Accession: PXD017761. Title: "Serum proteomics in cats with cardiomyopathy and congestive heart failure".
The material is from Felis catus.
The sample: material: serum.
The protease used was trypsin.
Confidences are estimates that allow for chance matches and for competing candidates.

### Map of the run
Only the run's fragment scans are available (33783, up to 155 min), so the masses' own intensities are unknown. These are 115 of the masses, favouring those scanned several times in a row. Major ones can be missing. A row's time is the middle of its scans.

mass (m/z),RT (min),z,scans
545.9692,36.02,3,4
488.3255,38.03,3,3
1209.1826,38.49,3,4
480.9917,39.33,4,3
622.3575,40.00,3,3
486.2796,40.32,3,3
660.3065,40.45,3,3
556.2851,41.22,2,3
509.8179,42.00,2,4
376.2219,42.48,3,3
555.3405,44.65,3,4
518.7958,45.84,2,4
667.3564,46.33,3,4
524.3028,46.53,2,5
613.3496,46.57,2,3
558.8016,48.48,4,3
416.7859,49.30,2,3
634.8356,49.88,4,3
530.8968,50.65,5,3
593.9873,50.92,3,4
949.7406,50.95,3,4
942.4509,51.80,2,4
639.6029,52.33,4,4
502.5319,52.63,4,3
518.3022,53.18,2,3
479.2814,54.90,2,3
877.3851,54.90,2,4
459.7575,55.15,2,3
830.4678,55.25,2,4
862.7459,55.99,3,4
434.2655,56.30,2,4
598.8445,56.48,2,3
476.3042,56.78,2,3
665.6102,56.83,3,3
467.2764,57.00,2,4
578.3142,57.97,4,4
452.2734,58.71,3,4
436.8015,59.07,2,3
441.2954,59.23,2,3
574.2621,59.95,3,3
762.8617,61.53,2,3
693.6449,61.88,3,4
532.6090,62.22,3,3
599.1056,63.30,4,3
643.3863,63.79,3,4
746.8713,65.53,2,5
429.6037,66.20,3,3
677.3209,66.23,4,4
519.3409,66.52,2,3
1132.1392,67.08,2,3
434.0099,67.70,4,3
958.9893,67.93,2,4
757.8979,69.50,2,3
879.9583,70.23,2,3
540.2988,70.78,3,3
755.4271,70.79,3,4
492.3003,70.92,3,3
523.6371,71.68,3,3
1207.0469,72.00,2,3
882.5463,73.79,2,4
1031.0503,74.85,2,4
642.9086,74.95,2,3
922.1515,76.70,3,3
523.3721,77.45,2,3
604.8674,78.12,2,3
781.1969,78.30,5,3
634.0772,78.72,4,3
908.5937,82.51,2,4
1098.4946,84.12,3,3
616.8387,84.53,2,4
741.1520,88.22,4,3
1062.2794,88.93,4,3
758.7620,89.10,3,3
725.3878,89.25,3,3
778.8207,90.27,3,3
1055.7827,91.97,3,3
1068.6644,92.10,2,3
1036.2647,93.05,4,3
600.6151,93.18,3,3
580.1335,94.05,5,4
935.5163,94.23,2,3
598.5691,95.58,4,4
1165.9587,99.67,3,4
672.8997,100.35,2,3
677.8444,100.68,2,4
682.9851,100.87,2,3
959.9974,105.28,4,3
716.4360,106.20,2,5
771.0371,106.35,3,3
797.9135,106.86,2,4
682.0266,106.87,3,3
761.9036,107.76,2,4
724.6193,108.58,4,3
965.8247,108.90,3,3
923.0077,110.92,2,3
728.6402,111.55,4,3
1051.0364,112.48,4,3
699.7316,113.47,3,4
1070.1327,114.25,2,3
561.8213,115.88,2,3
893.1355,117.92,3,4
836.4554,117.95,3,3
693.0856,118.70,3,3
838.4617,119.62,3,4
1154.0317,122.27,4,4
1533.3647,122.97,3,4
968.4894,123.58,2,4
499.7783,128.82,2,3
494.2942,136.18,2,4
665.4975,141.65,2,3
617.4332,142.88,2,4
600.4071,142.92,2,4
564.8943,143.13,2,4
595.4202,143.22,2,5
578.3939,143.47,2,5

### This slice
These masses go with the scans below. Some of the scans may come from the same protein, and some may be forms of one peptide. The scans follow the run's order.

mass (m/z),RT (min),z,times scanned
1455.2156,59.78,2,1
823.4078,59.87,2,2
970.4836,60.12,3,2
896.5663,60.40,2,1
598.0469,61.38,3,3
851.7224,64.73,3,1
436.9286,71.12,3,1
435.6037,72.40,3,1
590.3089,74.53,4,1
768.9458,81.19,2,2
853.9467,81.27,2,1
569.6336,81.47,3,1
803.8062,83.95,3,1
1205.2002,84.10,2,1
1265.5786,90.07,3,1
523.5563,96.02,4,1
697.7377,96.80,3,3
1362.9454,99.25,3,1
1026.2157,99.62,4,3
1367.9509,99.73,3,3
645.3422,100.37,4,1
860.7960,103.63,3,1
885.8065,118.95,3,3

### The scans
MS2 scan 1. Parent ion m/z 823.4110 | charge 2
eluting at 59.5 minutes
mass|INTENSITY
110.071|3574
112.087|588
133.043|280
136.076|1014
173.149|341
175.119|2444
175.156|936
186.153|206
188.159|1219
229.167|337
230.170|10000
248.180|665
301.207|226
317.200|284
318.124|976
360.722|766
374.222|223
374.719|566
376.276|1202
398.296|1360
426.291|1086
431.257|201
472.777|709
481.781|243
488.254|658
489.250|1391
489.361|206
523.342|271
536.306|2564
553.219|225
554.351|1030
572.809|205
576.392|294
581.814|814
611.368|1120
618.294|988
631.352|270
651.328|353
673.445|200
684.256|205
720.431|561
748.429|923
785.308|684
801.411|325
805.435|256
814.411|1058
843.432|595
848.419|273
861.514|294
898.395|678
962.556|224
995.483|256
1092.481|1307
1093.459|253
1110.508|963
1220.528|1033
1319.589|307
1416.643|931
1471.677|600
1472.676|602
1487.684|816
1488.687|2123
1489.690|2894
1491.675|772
Peak identities: 110.071: Imm-H | 112.087: Imm-R-17 | 133.043: Imm-C(cam) | 175.119: y1 | 230.170: cleaved tag | 318.124: y2-17 | 398.296: a2 | 426.291: b2 | 431.257: b6^2+ | 472.777: b7-18^2+ | 481.781: b7^2+ | 553.219: y4 | 554.351: b3 | 581.814: b9-18^2+ | 611.368: b4 | 684.256: y5 | 720.431: a5 | 748.429: b5 | 785.308: y6 | 814.411: precursor-18^2+ | 861.514: b6 | 898.395: y7 | 962.556: b7 | 1092.481: y9 | 1220.528: y10 | 1319.589: y11 | 1471.677: b11 | 1472.676: b11 isotope
Top hit: [TMT6plex]-PVQGHLTMSMC[Carbamidomethyl]R
ID confidence: high, 99%
Next best: none close

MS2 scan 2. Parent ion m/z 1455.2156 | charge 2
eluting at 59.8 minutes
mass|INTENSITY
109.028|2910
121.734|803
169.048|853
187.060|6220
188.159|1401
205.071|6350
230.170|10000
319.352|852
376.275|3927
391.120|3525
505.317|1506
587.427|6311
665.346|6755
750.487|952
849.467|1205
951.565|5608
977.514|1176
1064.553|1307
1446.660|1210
Peak identities: 230.170: cleaved tag | 376.275: y1 | 505.317: y2 | 587.427: b1 | 665.346: y3 | 750.487: b2 | 849.467: y5 | 951.565: b4 | 977.514: y6 | 1064.553: y7
Top hit: [TMT6plex]-K[TMT6plex]YSNPSNC[Carbamidomethyl]YSGESQAIC[Carbamidomethyl]EK[TMT6plex]
ID confidence: high, 99%
Next best: none close

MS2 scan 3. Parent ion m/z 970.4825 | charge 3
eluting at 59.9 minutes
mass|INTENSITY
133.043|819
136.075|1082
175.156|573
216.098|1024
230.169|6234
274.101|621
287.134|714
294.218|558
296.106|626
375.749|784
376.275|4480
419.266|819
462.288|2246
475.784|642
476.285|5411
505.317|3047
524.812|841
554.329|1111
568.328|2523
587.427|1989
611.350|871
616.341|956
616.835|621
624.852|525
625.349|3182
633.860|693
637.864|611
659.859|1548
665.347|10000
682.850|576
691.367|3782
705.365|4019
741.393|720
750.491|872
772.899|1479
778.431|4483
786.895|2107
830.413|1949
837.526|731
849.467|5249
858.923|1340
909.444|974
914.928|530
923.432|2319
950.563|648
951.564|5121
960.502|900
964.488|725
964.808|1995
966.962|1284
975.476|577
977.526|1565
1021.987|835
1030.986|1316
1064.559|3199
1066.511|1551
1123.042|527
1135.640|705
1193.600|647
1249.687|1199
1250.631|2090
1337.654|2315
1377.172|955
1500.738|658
The same neutral mass as scan 2, in a different charge state and at about the same time. The peaks in common include that scan's b2, b4, y1, y2, y3, y5, y6 and y7.
Peak identities: 133.043: Imm-C(cam) | 136.075: Imm-Y | 216.098: internal-SQ | 230.169: cleaved tag | 274.101: internal-SGE | 287.134: internal-SQA | 294.218: b1^2+ | 375.749: b2^2+ | 376.275: y1 | 419.266: b3^2+ | 476.285: b4^2+ | 505.317: y2 | 524.812: b5^2+ | 568.328: b6^2+ | 587.427: b1 | 616.341: b7-18^2+ | 616.835: b7-17^2+ | 625.349: b7^2+ | 665.347: y3 | 705.365: b8^2+ | 750.491: b2 | 778.431: y4 | 786.895: b9^2+ | 830.413: b10^2+ | 837.526: b3 | 849.467: y5 | 858.923: b11^2+ | 914.928: b12-17^2+ | 951.564: b4 | 960.502: y6-17 | 964.808: precursor-17^3+ | 966.962: b13^2+ | 977.526: y6 | 1021.987: b14-18^2+ | 1030.986: b14^2+ | 1064.559: y7 | 1066.511: b15^2+ | 1123.042: b16^2+ | 1135.640: b6 | 1193.600: y8 | 1249.687: b7 | 1250.631: y9 | 1337.654: y10
Top hit: [TMT6plex]-K[TMT6plex]YSNPSNC[Carbamidomethyl]YSGESQAIC[Carbamidomethyl]EK[TMT6plex]
ID confidence: high, 99%
Next best: none close

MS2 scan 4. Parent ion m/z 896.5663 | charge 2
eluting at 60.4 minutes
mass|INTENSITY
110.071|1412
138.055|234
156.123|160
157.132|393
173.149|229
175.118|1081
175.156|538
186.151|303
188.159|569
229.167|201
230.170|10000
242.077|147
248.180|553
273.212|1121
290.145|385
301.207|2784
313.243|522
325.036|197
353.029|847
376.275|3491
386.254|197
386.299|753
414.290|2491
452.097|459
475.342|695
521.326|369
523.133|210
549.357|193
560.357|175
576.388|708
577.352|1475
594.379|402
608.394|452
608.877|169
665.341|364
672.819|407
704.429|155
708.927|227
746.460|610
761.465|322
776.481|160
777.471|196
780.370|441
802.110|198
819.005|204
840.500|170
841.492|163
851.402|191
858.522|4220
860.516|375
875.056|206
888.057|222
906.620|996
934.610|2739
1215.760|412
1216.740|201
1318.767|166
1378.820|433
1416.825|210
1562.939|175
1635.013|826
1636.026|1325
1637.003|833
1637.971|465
Peak identities: 230.170: cleaved tag | 273.212: a1 | 301.207: b1 | 376.275: y1 | 386.299: a2 | 414.290: b2 | 475.342: y2 | 521.326: internal-YK[TMT6plex] | 549.357: a3 | 576.388: y3 | 577.352: b3 | 608.394: y7^2+ | 608.877: b7^2+ | 708.927: b9^2+ | 746.460: y9^2+ | 761.465: y5 | 840.500: y6-18 | 841.492: y6-17 | 858.522: y6 | 888.057: precursor-17^2+ | 934.610: b4 | 1216.740: b7
Top hit: [TMT6plex]-AIYK[TMT6plex]PGQTVK[TMT6plex]
ID confidence: high, 99%
Next best: none close

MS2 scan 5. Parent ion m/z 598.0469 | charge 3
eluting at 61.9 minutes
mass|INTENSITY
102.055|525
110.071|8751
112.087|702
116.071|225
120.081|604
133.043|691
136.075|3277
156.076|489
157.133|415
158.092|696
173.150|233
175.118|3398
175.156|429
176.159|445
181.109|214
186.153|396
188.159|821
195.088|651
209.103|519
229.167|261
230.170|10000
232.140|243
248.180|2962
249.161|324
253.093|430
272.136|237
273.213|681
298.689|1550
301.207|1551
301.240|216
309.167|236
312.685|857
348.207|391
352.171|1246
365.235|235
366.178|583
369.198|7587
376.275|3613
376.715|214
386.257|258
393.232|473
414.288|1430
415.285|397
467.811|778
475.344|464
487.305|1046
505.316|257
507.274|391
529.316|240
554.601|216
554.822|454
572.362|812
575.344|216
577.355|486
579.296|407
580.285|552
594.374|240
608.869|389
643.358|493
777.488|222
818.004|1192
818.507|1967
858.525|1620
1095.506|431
The same neutral mass as scan 4, in a different charge state. Recurring here: that scan's b1, b2, b3, b7^2+, y1, y2 and y6.
Peak identities: 136.075: Imm-Y | 230.170: cleaved tag | 273.213: a1 | 301.207: b1 | 376.275: y1 | 414.288: b2 | 467.811: b4^2+ | 475.344: y2 | 577.355: b3 | 608.869: b7^2+ | 858.525: y6
Top hit: [TMT6plex]-AIYK[TMT6plex]PGQTVK[TMT6plex]
ID confidence: high, 99%
Next best: none close

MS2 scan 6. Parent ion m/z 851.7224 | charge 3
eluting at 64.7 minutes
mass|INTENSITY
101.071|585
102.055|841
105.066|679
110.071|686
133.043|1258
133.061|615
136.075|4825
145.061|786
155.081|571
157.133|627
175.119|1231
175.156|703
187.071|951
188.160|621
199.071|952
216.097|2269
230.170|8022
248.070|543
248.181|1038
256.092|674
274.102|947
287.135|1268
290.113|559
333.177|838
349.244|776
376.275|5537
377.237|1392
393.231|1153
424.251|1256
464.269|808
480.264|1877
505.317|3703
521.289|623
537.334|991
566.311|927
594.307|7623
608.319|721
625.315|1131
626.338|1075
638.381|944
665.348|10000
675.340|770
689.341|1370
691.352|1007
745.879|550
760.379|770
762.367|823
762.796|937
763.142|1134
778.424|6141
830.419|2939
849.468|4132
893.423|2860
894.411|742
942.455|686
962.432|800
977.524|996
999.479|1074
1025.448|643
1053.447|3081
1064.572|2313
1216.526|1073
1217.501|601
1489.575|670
Against scan 2, the neutral mass is about 356.27 Da lighter. The peaks in common include that scan's y1, y2, y3, y5 and y6.
Peak identities: 101.071: Imm-Q | 102.055: Imm-E | 133.043: Imm-C(cam) | 136.075: Imm-Y | 145.061: internal-SG | 187.071: internal-GE | 216.097: internal-SQ | 230.170: cleaved tag | 256.092: internal-SGE-18 | 274.102: internal-SGE | 287.135: internal-SQA | 333.177: y3^2+ | 376.275: y1 | 393.231: b1 | 480.264: b2 | 505.317: y2 | 566.311: a3 | 594.307: b3 | 665.348: y3 | 760.379: b5-18 | 778.424: y4 | 849.468: y5 | 893.423: b6 | 977.524: y6 | 1025.448: a7 | 1053.447: b7
Top hit: [TMT6plex]-YSNPSN[Deamidated]C[Carbamidomethyl]YSGESQAIC[Carbamidomethyl]EK[TMT6plex]
ID confidence: high, 99%
Next best: none close

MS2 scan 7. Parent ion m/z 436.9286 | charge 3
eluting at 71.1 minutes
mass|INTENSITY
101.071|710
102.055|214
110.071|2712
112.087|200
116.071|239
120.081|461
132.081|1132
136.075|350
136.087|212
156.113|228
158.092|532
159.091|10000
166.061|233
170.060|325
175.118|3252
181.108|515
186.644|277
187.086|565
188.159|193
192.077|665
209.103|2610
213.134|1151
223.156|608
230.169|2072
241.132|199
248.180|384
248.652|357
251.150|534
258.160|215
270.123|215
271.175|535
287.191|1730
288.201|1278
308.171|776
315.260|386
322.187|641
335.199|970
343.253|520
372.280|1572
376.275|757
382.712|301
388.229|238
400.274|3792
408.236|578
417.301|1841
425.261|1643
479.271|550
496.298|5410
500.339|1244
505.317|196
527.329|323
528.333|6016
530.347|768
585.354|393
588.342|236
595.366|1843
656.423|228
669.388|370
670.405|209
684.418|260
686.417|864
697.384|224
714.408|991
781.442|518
Peak identities: 101.071: Imm-Q | 110.071: Imm-H | 112.087: Imm-R-17 | 158.092: y1-17 | 159.091: Imm-W | 175.118: y1 | 181.108: internal-AH-28 | 209.103: internal-AH | 213.134: y3^2+ | 223.156: internal-HI-28 | 230.169: cleaved tag | 248.652: y4^2+ | 251.150: internal-HI | 271.175: y2-17 | 287.191: b1 | 288.201: y2 | 308.171: internal-VAH | 322.187: internal-AHI | 372.280: a2 | 382.712: y6-17^2+ | 400.274: b2 | 408.236: y3-17 | 425.261: y3 | 479.271: y4-17 | 496.298: y4 | 500.339: a3 | 528.333: b3 | 595.366: y5 | 686.417: a4 | 697.384: b4-17 | 714.408: b4 | 781.442: y6
Top hit: [TMT6plex]-GLQWVAHIR
ID confidence: medium, 75%
Next best: none close

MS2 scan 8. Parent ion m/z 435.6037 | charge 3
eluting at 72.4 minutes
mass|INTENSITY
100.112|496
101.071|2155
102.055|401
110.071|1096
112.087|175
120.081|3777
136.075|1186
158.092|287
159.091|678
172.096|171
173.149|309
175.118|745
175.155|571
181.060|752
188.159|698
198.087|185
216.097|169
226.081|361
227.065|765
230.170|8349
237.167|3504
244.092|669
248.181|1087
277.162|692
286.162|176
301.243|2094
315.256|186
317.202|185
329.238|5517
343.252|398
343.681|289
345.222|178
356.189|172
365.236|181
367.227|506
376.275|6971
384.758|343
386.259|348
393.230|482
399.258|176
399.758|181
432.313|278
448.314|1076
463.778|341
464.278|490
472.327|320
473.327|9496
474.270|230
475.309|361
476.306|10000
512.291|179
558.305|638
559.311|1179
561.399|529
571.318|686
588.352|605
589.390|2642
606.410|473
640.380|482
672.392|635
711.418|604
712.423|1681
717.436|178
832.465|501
Peak identities: 101.071: Imm-Q | 120.081: Imm-F | 216.097: internal-QD-28 | 230.170: cleaved tag | 237.167: y2^2+ | 244.092: internal-QD | 301.243: a1 | 329.238: b1 | 376.275: y1 | 448.314: a2 | 473.327: y2 | 476.306: b2 | 561.399: a3 | 588.352: y3 | 589.390: b3
Top hit: [TMT6plex]-VFIQDPK[TMT6plex]
ID confidence: high, 98%
Next best: none close

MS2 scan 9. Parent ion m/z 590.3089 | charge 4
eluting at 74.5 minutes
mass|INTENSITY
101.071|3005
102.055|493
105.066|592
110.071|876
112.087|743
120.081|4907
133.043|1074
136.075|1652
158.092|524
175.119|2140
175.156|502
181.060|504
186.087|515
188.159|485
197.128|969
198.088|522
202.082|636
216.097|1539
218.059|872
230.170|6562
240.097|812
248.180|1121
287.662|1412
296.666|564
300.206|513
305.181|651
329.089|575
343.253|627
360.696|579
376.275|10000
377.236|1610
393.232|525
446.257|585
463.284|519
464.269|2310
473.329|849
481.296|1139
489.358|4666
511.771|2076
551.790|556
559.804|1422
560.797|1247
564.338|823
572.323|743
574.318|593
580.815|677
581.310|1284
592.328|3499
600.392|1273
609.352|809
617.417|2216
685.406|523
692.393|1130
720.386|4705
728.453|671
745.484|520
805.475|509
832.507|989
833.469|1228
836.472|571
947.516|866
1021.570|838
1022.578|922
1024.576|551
Peak identities: 101.071: Imm-Q | 120.081: Imm-F | 133.043: Imm-C(cam) | 158.092: internal-QG-28 | 186.087: internal-QG | 198.088: internal-SQ-18 | 202.082: internal-NS | 216.097: internal-SQ | 218.059: internal-GC[Carbamidomethyl] | 230.170: cleaved tag | 376.275: y1 | 377.236: b1 | 446.257: b2-18 | 464.269: b2 | 489.358: y2 | 564.338: a3 | 574.318: b3-18 | 592.328: b3 | 600.392: y3-17 | 617.417: y3 | 692.393: a4 | 720.386: b4 | 728.453: y4-17 | 805.475: a5 | 832.507: y5 | 833.469: b5 | 947.516: b6
Top hit: [TMT6plex]-FSQQLNSQGC[Carbamidomethyl]FSQQIK[TMT6plex]
ID confidence: high, 99%
Next best: none close

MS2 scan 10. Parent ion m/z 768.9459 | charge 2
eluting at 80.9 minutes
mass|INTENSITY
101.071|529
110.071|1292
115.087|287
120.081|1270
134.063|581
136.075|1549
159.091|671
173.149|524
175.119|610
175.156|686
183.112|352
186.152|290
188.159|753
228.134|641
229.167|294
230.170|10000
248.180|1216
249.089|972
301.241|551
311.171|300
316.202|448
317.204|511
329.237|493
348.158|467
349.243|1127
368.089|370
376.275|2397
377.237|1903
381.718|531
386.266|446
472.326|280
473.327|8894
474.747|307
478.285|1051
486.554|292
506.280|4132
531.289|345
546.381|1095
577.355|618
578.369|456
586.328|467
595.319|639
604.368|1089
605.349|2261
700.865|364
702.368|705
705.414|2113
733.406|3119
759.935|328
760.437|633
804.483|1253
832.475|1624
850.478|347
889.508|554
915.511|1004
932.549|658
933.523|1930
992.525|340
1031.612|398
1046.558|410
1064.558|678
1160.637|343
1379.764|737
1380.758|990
Peak identities: 101.071: Imm-Q | 120.081: Imm-F | 228.134: internal-VQ | 230.170: cleaved tag | 349.243: a1 | 376.275: y1 | 377.237: b1 | 473.327: y2 | 478.285: a2 | 506.280: b2 | 577.355: a3 | 604.368: y3 | 605.349: b3 | 705.414: y4 | 733.406: b4 | 759.935: precursor-18^2+ | 760.437: precursor-17^2+ | 804.483: y5 | 832.475: b5 | 915.511: b6-18 | 932.549: y6 | 933.523: b6 | 1031.612: y7 | 1046.558: b7-18 | 1064.558: b7
Top hit: [TMT6plex]-FEVQVTMPK[TMT6plex]
ID confidence: high, 99%
Next best: none close

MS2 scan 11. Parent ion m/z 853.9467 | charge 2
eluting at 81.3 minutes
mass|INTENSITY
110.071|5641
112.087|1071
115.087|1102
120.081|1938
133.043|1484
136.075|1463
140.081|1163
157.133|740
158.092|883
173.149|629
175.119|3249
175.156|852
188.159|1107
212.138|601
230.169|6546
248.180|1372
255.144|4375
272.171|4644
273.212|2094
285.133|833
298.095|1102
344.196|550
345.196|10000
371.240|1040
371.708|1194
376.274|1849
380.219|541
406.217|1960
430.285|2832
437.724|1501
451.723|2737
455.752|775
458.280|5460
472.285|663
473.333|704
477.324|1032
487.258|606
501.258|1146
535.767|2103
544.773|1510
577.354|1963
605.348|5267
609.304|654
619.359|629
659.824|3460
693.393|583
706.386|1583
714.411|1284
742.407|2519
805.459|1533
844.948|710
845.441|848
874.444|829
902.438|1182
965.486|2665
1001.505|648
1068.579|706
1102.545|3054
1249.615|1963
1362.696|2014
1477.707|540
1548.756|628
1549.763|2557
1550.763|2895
Peak identities: 110.071: Imm-H | 112.087: Imm-R-17 | 120.081: Imm-F | 133.043: Imm-C(cam) | 158.092: y1-17 | 175.119: y1 | 230.169: cleaved tag | 255.144: y2-17 | 272.171: y2 | 285.133: internal-FH | 298.095: internal-HC[Carbamidomethyl] | 345.196: b1 | 371.240: y3 | 430.285: a2 | 458.280: b2 | 472.285: y4 | 501.258: b6^2+ | 535.767: b7-18^2+ | 544.773: b7^2+ | 577.354: a3 | 605.348: b3 | 609.304: b8-18^2+ | 619.359: y5 | 659.824: b9-18^2+ | 706.386: y6 | 714.411: a4 | 742.407: b4 | 805.459: y7 | 844.948: precursor-18^2+ | 845.441: precursor-17^2+ | 874.444: a5 | 902.438: b5 | 965.486: y8 | 1001.505: b6 | 1102.545: y9 | 1249.615: y10 | 1362.696: y11
Top hit: [TMT6plex]-DLFHC[Carbamidomethyl]VSFTVPR
ID confidence: high, 99%
Next best: none close

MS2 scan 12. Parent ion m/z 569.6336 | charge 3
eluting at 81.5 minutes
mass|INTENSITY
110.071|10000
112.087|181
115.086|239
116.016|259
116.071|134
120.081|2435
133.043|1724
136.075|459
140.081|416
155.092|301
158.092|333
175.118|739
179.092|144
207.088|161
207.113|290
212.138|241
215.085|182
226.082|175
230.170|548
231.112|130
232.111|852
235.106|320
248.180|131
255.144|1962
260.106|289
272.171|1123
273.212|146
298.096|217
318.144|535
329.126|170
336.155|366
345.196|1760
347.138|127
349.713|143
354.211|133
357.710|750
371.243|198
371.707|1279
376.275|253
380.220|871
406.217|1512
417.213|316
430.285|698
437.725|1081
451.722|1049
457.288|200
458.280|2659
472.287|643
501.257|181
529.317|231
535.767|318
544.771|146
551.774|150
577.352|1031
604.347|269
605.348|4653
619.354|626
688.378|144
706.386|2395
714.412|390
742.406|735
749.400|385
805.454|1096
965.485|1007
Same neutral mass as scan 11, in a different charge state and at about the same time. Shared peaks include scan 11's y1, y2, y3, y4, y5, y6, y7 and y8.
Peak identities: 110.071: Imm-H | 112.087: Imm-R-17 | 120.081: Imm-F | 133.043: Imm-C(cam) | 158.092: y1-17 | 175.118: y1 | 207.113: internal-SF-28 | 230.170: cleaved tag | 232.111: internal-C[Carbamidomethyl]V-28 | 235.106: internal-SF | 255.144: y2-17 | 260.106: internal-C[Carbamidomethyl]V | 272.171: y2 | 298.096: internal-HC[Carbamidomethyl] | 318.144: internal-SFT-18 | 329.126: internal-C[Carbamidomethyl]VS-18 | 336.155: internal-SFT | 345.196: b1 | 347.138: internal-C[Carbamidomethyl]VS | 354.211: y3-17 | 371.243: y3 | 371.707: b4^2+ | 430.285: a2 | 451.722: b5^2+ | 458.280: b2 | 472.287: y4 | 501.257: b6^2+ | 535.767: b7-18^2+ | 544.771: b7^2+ | 551.774: y9^2+ | 577.352: a3 | 605.348: b3 | 619.354: y5 | 688.378: y6-18 | 706.386: y6 | 714.412: a4 | 742.406: b4 | 805.454: y7 | 965.485: y8
Top hit: [TMT6plex]-DLFHC[Carbamidomethyl]VSFTVPR
ID confidence: high, 99%
Next best: none close

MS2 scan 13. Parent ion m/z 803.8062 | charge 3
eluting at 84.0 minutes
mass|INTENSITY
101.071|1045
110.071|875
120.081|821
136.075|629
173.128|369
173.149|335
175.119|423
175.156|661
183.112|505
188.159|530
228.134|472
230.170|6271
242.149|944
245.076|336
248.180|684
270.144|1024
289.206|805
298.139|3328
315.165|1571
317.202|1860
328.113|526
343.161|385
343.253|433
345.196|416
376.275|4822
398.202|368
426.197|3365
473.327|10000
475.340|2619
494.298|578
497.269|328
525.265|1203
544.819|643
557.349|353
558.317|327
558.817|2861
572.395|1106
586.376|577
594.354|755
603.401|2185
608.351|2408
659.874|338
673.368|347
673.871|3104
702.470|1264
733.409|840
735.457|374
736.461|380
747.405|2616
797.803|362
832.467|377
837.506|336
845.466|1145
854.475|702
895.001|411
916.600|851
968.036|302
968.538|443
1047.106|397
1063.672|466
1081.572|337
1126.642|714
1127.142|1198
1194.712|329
Peak identities: 101.071: Imm-Q | 120.081: Imm-F | 228.134: internal-VQ | 230.170: cleaved tag | 289.206: a1 | 317.202: b1 | 376.275: y1 | 475.340: y2 | 494.298: b5^2+ | 558.817: b6^2+ | 586.376: y3-17 | 603.401: y3 | 608.351: b7^2+ | 673.871: b8^2+ | 702.470: y4 | 747.405: b9^2+ | 797.803: precursor-18^3+ | 845.466: b11-18^2+ | 854.475: b11^2+ | 895.001: b12-18^2+ | 916.600: y6 | 968.036: b13^2+ | 968.538: b13^2+ isotope | 1047.106: y14^2+ | 1063.672: y7 | 1194.712: y8
Top hit: [TMT6plex]-SPSK[TMT6plex]EEVMFLTVQVK[TMT6plex]
ID confidence: high, 99%
Next best: none close

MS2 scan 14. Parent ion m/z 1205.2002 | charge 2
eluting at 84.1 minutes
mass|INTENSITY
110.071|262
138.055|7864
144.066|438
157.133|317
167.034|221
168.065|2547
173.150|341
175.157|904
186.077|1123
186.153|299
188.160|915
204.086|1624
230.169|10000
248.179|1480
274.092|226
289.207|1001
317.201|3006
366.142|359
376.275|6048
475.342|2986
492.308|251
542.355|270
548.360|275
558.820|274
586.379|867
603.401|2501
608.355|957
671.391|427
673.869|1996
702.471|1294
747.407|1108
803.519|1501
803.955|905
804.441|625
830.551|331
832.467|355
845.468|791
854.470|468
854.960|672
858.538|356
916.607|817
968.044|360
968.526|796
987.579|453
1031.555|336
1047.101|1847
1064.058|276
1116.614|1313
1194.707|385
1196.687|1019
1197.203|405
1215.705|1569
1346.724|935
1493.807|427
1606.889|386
The same neutral mass as scan 13, in a different charge state and at about the same time. Recurring here: that scan's b13^2+, y1, y2, y3, y4, y6, y8 and y14^2+.
Peak identities: 230.169: cleaved tag | 289.207: a1 | 317.201: b1 | 376.275: y1 | 475.342: y2 | 586.379: y3-17 | 603.401: y3 | 608.355: b7^2+ | 671.391: internal-PSK[TMT6plex]E | 673.869: b8^2+ | 702.471: y4 | 747.407: b9^2+ | 803.519: y5 | 803.955: b10^2+ | 830.551: a4 | 845.468: b11-18^2+ | 854.470: b11^2+ | 858.538: b4 | 916.607: y6 | 968.044: b13^2+ | 987.579: b5 | 1047.101: y14^2+ | 1116.614: b6 | 1194.707: y8 | 1196.687: precursor-17^2+ | 1215.705: b7 | 1346.724: b8 | 1493.807: b9 | 1606.889: b10
Top hit: [TMT6plex]-SPSK[TMT6plex]EEVMFLTVQVK[TMT6plex]
ID confidence: high, 99%
Next best: none close

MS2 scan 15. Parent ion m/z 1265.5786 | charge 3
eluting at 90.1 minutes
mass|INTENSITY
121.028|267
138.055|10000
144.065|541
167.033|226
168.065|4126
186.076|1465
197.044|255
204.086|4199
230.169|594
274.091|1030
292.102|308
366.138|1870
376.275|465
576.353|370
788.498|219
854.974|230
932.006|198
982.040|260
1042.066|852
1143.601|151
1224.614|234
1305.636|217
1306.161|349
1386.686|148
Peak identities: 138.055: oxonium HexNAc fragment | 144.065: oxonium HexNAc fragment | 168.065: oxonium HexNAc-2H2O | 186.076: oxonium HexNAc-H2O | 204.086: oxonium HexNAc | 230.169: cleaved tag | 274.091: oxonium NeuAc-H2O | 292.102: oxonium NeuAc | 366.138: oxonium HexHexNAc | 376.275: y1 | 576.353: y3 | 788.498: y5 | 1042.066: Y1^2+ | 1143.601: Y2^2+ | 1224.614: Y3^2+ | 1305.636: Y4^2+ | 1386.686: Y5^2+
Top hit: [TMT6plex]-GN[Glycan:HexNAc4Hex5NeuAc1]QSLFTDLVAEK[TMT6plex] picked at isotope +1
ID confidence: fairly high, 90%
Next best: none close

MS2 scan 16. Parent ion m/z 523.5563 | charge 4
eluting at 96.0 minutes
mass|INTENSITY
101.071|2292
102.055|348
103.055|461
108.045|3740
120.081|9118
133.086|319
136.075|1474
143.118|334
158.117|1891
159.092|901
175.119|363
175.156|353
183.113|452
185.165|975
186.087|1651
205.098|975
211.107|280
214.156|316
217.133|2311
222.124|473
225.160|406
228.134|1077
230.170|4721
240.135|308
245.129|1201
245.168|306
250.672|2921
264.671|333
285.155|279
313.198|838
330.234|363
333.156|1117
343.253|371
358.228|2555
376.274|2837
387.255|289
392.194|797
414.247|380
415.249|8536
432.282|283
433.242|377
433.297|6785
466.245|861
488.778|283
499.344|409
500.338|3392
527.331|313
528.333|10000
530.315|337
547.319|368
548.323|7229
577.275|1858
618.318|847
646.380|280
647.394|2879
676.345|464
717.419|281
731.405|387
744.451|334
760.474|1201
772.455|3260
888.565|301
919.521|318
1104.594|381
Peak identities: 101.071: Imm-Q | 120.081: Imm-F | 186.087: internal-GQ | 205.098: internal-FG | 217.133: internal-PF-28 | 228.134: internal-QV | 230.170: cleaved tag | 245.129: internal-PF | 285.155: internal-GQV | 330.234: a1 | 333.156: internal-FGQ | 358.228: b1 | 376.274: y1 | 387.255: a2 | 392.194: internal-PFF | 415.249: b2 | 433.297: y2 | 500.338: a3 | 528.333: b3 | 530.315: y3-18 | 548.323: y3 | 577.275: internal-PFFGQ | 647.394: y4 | 676.345: internal-PFFGQV | 760.474: y5 | 772.455: b5 | 919.521: b6 | 1104.594: b8
Top hit: [TMT6plex]-QGIPFFGQVQLVDGK[TMT6plex]
ID confidence: high, 99%
Next best: none close

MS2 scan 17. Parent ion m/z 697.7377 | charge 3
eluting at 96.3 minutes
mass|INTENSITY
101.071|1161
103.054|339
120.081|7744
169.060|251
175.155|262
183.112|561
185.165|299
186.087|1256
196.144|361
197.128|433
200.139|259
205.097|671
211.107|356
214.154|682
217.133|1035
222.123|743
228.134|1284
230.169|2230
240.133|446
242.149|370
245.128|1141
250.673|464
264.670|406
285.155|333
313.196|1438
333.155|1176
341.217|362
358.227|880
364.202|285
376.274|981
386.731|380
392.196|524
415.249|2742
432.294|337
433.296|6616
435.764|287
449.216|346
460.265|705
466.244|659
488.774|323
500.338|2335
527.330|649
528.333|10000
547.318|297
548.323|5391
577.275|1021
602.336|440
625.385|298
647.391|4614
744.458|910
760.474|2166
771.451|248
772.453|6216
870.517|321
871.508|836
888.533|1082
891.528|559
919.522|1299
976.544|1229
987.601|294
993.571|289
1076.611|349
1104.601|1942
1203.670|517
The same neutral mass as scan 16, at another charge and at about the same time. Shared peaks include scan 16's b5, b6, b8, y1, y2, y3, y4 and y5.
Peak identities: 101.071: Imm-Q | 120.081: Imm-F | 186.087: internal-GQ | 200.139: internal-QV-28 | 205.097: internal-FG | 214.154: internal-QL-28 | 217.133: internal-PF-28 | 228.134: internal-QV | 230.169: cleaved tag | 242.149: internal-QL | 245.128: internal-PF | 285.155: internal-GQV | 333.155: internal-FGQ | 341.217: internal-VQL | 358.227: b1 | 376.274: y1 | 392.196: internal-PFF | 415.249: b2 | 433.296: y2 | 435.764: y6-18^2+ | 449.216: internal-PFFG | 500.338: a3 | 528.333: b3 | 548.323: y3 | 577.275: internal-PFFGQ | 625.385: b4 | 647.391: y4 | 744.458: a5 | 760.474: y5 | 772.453: b5 | 870.517: y6-18 | 871.508: y6-17 | 888.533: y6 | 891.528: a6 | 919.522: b6 | 976.544: b7 | 987.601: y7 | 1076.611: a8 | 1104.601: b8 | 1203.670: b9
Top hit: [TMT6plex]-QGIPFFGQVQLVDGK[TMT6plex]
ID confidence: high, 99%
Next best: none close

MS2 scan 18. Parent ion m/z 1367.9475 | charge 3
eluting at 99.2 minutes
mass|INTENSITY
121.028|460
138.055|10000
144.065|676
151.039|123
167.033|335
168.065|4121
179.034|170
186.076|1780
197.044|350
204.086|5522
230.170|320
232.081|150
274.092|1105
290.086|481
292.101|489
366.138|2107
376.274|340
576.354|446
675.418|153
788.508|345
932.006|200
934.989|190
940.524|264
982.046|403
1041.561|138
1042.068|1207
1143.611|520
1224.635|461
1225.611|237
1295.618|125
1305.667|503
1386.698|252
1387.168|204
Peak identities: 138.055: oxonium HexNAc fragment | 144.065: oxonium HexNAc fragment | 168.065: oxonium HexNAc-2H2O | 186.076: oxonium HexNAc-H2O | 204.086: oxonium HexNAc | 230.170: cleaved tag | 274.092: oxonium NeuAc-H2O | 292.101: oxonium NeuAc | 366.138: oxonium HexHexNAc | 376.274: y1 | 576.354: y3 | 675.418: y4 | 788.508: y5 | 940.524: Y0^2+ | 1042.068: Y1^2+ | 1143.611: Y2^2+ | 1224.635: Y3^2+ | 1305.667: Y4^2+ | 1386.698: Y5^2+
Top hit: [TMT6plex]-GNQSLFTDLVAEK[TMT6plex] plus an N-glycan near 2222 Da; its composition is open
ID confidence: fairly high, 90%
Next best: none close

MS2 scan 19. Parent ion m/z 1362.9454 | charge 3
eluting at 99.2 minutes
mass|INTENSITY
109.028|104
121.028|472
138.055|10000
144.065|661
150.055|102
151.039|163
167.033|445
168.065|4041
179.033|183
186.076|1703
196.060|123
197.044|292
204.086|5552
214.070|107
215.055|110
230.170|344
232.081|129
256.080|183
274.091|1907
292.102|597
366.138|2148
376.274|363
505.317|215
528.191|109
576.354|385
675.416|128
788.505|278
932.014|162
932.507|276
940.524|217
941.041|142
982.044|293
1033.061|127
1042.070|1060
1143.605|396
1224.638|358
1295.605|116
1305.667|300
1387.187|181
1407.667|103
Peak identities: 138.055: oxonium HexNAc fragment | 144.065: oxonium HexNAc fragment | 168.065: oxonium HexNAc-2H2O | 186.076: oxonium HexNAc-H2O | 204.086: oxonium HexNAc | 230.170: cleaved tag | 274.091: oxonium NeuAc-H2O | 292.102: oxonium NeuAc | 366.138: oxonium HexHexNAc | 376.274: y1 | 505.317: y2 | 528.191: oxonium Hex2HexNAc | 576.354: y3 | 675.416: y4 | 788.505: y5 | 940.524: Y0^2+ | 1042.070: Y1^2+ | 1143.605: Y2^2+ | 1224.638: Y3^2+ | 1305.667: Y4^2+
Top hit: [TMT6plex]-GN[Glycan:HexNAc4Hex5NeuAc2]QSLFTDLVAEK[TMT6plex] picked at isotope +2
ID confidence: fairly high, 90%
Next best: none close

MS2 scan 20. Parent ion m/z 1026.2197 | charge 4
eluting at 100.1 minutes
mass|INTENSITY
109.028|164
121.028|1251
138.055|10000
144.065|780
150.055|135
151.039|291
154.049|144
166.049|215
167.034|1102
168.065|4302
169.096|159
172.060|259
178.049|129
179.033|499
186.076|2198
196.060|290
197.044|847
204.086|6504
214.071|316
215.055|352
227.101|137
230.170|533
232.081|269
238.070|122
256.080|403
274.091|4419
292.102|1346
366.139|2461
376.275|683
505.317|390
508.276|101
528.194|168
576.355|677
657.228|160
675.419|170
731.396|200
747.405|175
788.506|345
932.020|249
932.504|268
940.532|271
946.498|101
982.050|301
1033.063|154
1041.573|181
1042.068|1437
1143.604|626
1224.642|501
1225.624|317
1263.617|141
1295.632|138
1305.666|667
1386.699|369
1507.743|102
Peak identities: 138.055: oxonium HexNAc fragment | 144.065: oxonium HexNAc fragment | 168.065: oxonium HexNAc-2H2O | 186.076: oxonium HexNAc-H2O | 204.086: oxonium HexNAc | 230.170: cleaved tag | 274.091: oxonium NeuAc-H2O | 292.102: oxonium NeuAc | 366.139: oxonium HexHexNAc | 376.275: y1 | 505.317: y2 | 528.194: oxonium Hex2HexNAc | 576.355: y3 | 657.228: oxonium HexHexNAcNeuAc | 675.419: y4 | 788.506: y5 | 940.532: Y0^2+ | 1042.068: Y1^2+ | 1143.604: Y2^2+ | 1224.642: Y3^2+ | 1305.666: Y4^2+
Top hit: [TMT6plex]-GNQSLFTDLVAEK[TMT6plex] with an N-glycan of about 2222 Da, composition not settled
ID confidence: fairly high, 90%
Next best: none close

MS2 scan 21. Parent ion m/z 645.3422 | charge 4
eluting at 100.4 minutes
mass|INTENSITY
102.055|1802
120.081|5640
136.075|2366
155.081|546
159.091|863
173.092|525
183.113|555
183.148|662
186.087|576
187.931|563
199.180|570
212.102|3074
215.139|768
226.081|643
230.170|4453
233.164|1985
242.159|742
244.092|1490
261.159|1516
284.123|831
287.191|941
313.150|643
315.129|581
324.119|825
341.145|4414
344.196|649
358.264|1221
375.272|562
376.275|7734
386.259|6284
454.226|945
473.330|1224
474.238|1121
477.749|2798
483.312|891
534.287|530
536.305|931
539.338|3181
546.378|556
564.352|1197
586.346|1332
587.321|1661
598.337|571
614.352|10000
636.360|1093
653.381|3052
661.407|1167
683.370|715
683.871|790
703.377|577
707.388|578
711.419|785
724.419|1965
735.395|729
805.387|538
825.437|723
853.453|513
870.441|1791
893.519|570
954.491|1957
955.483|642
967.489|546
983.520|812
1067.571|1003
Peak identities: 102.055: Imm-E | 120.081: Imm-F | 136.075: Imm-Y | 155.081: internal-TA-18 | 173.092: internal-TA | 186.087: internal-AN | 215.139: internal-IT | 226.081: internal-NE-18 | 230.170: cleaved tag | 233.164: internal-IF-28 | 244.092: internal-NE | 261.159: internal-IF | 287.191: b1 | 315.129: internal-EAN | 358.264: a2 | 376.275: y1 | 386.259: b2 | 483.312: b3 | 539.338: y2 | 614.352: b4 | 636.360: y3-17 | 653.381: y3 | 707.388: y4-17 | 724.419: y4 | 853.453: y5
Top hit: [TMT6plex]-GVPMP[Oxidation]NELIFITAN[Ammonia-loss]EANYK[TMT6plex]
ID confidence: very low, 30%
Next best: [TMT6plex]-GVPM[Oxidation]PN[Ammonia-loss]ELIFITANEANYK[TMT6plex] (very low, 5%)
Too few site-determining ions to place the modification firmly.

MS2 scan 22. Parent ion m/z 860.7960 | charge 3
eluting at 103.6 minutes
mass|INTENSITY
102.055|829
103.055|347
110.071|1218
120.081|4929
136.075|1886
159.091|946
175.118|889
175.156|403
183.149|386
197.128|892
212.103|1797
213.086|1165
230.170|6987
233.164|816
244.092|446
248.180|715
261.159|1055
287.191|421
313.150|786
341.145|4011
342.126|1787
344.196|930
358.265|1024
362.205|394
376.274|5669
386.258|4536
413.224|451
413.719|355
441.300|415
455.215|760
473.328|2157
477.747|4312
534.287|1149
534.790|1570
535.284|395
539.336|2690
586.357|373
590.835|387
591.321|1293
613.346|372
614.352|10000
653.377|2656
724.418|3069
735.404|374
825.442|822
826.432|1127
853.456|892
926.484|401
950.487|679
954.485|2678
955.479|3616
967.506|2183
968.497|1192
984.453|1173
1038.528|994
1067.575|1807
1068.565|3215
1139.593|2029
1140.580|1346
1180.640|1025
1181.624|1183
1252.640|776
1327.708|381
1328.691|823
Peak identities: 102.055: Imm-E | 120.081: Imm-F | 136.075: Imm-Y | 197.128: internal-VP | 212.103: internal-PN | 230.170: cleaved tag | 233.164: internal-IF-28 | 244.092: internal-NE | 261.159: internal-IF | 287.191: b1 | 341.145: internal-PNE | 344.196: internal-FIT-18 | 358.265: a2 | 362.205: internal-FIT | 376.274: y1 | 386.258: b2 | 539.336: y2 | 586.357: a4 | 614.352: b4 | 653.377: y3 | 724.418: y4 | 825.442: b6 | 853.456: y5 | 926.484: y14-17^2+ | 950.487: y6-17 | 954.485: b7 | 967.506: y6 | 1038.528: y7 | 1067.575: b8 | 1139.593: y8 | 1180.640: b9 | 1327.708: b10
Top hit: [TMT6plex]-GVPMPNELIFITANEANYK[TMT6plex] picked at isotope +1
ID confidence: very low, 20%
Next best: [TMT6plex]-GVPMPN[Deamidated]ELIFITANEANYK[TMT6plex] (very low, 15%)

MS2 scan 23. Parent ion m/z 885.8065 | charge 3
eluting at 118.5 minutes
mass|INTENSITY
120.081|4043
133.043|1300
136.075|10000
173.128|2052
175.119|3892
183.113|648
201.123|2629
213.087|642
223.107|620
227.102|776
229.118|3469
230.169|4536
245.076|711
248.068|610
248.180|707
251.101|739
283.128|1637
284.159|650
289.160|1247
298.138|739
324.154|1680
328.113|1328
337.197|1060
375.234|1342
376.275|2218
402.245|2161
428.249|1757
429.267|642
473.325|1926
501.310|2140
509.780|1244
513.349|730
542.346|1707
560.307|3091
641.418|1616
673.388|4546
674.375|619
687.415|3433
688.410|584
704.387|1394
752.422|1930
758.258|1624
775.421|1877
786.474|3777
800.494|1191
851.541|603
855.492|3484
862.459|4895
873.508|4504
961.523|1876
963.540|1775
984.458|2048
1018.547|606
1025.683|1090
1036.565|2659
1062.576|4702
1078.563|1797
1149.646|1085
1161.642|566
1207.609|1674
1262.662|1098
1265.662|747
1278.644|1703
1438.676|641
Peak identities: 133.043: Imm-C(cam) | 136.075: Imm-Y | 173.128: internal-LS-28 | 175.119: y1 | 183.113: internal-LS-18 | 201.123: internal-LS | 223.107: internal-SY-28 | 229.118: internal-LD | 230.169: cleaved tag | 245.076: internal-DE | 251.101: internal-SY | 375.234: y3 | 560.307: b3 | 673.388: b4 | 704.387: y6 | 775.421: y7 | 786.474: b5 | 855.492: b6-18 | 862.459: y8 | 873.508: b6 | 961.523: y9 | 1018.547: b7-18 | 1036.565: b7 | 1062.576: y10 | 1149.646: b8 | 1161.642: y11
Top hit: [TMT6plex]-GC[Carbamidomethyl]ILLSYLDETVTVSASLESLR
ID confidence: high, 99%
Next best: none close

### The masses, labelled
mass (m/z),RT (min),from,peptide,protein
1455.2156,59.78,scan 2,[TMT6plex]-K[TMT6plex]YSNPSNC[Carbamidomethyl]YSGESQAIC[Carbamidomethyl]EK[TMT6plex],A2M
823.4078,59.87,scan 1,[TMT6plex]-PVQGHLTMSMC[Carbamidomethyl]R,A2M
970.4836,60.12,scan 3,[TMT6plex]-K[TMT6plex]YSNPSNC[Carbamidomethyl]YSGESQAIC[Carbamidomethyl]EK[TMT6plex],A2M
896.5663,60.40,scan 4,[TMT6plex]-AIYK[TMT6plex]PGQTVK[TMT6plex],A2M
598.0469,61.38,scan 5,[TMT6plex]-AIYK[TMT6plex]PGQTVK[TMT6plex],A2M
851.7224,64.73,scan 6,[TMT6plex]-YSNPSN[Deamidated]C[Carbamidomethyl]YSGESQAIC[Carbamidomethyl]EK[TMT6plex],A2M
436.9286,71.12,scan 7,[TMT6plex]-GLQWVAHIR (uncertain),-
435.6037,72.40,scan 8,[TMT6plex]-VFIQDPK[TMT6plex],A2M
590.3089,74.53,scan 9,[TMT6plex]-FSQQLNSQGC[Carbamidomethyl]FSQQIK[TMT6plex],A2M
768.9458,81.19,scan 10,[TMT6plex]-FEVQVTMPK[TMT6plex],A2M
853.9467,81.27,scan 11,[TMT6plex]-DLFHC[Carbamidomethyl]VSFTVPR,A2M
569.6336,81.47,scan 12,[TMT6plex]-DLFHC[Carbamidomethyl]VSFTVPR,A2M
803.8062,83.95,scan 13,[TMT6plex]-SPSK[TMT6plex]EEVMFLTVQVK[TMT6plex],A2M
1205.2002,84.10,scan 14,[TMT6plex]-SPSK[TMT6plex]EEVMFLTVQVK[TMT6plex],A2M
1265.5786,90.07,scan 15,[TMT6plex]-GN[Glycan:HexNAc4Hex5NeuAc1]QSLFTDLVAEK[TMT6plex] picked at isotope +1,A2M
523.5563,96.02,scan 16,[TMT6plex]-QGIPFFGQVQLVDGK[TMT6plex],A2M
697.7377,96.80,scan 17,[TMT6plex]-QGIPFFGQVQLVDGK[TMT6plex],A2M
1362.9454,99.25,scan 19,[TMT6plex]-GN[Glycan:HexNAc4Hex5NeuAc2]QSLFTDLVAEK[TMT6plex] picked at isotope +2,A2M
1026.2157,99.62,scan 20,"[TMT6plex]-GNQSLFTDLVAEK[TMT6plex] with an N-glycan of about 2222 Da, composition not settled",A2M
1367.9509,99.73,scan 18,"[TMT6plex]-GNQSLFTDLVAEK[TMT6plex], glycosylated (about 2222 Da of glycan, composition uncertain)",A2M
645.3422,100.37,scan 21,[TMT6plex]-GVPMP[Oxidation]NELIFITAN[Ammonia-loss]EANYK[TMT6plex] (only a guess),"A2M, if the peptide is right"
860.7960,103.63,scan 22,[TMT6plex]-GVPMPNELIFITANEANYK[TMT6plex] picked at isotope +1 (only a guess),"A2M, if the peptide is right"
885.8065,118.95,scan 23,[TMT6plex]-GC[Carbamidomethyl]ILLSYLDETVTVSASLESLR,A2M

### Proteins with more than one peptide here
- Scans 1, 2, 3, 4, 5, 6, 8, 9, 10, 11, 12, 13, 14, 15, 16, 17, 18, 19, 20 and 23: 12 peptides of Alpha-2-macroglobulin (A2M, A0ABI7YCN6). These scans cover residues 36-97, 125-134, 154-160, 218-226, 248-294 and 350-364 of its 1464 residues. Scans 21 and 22 may belong here too.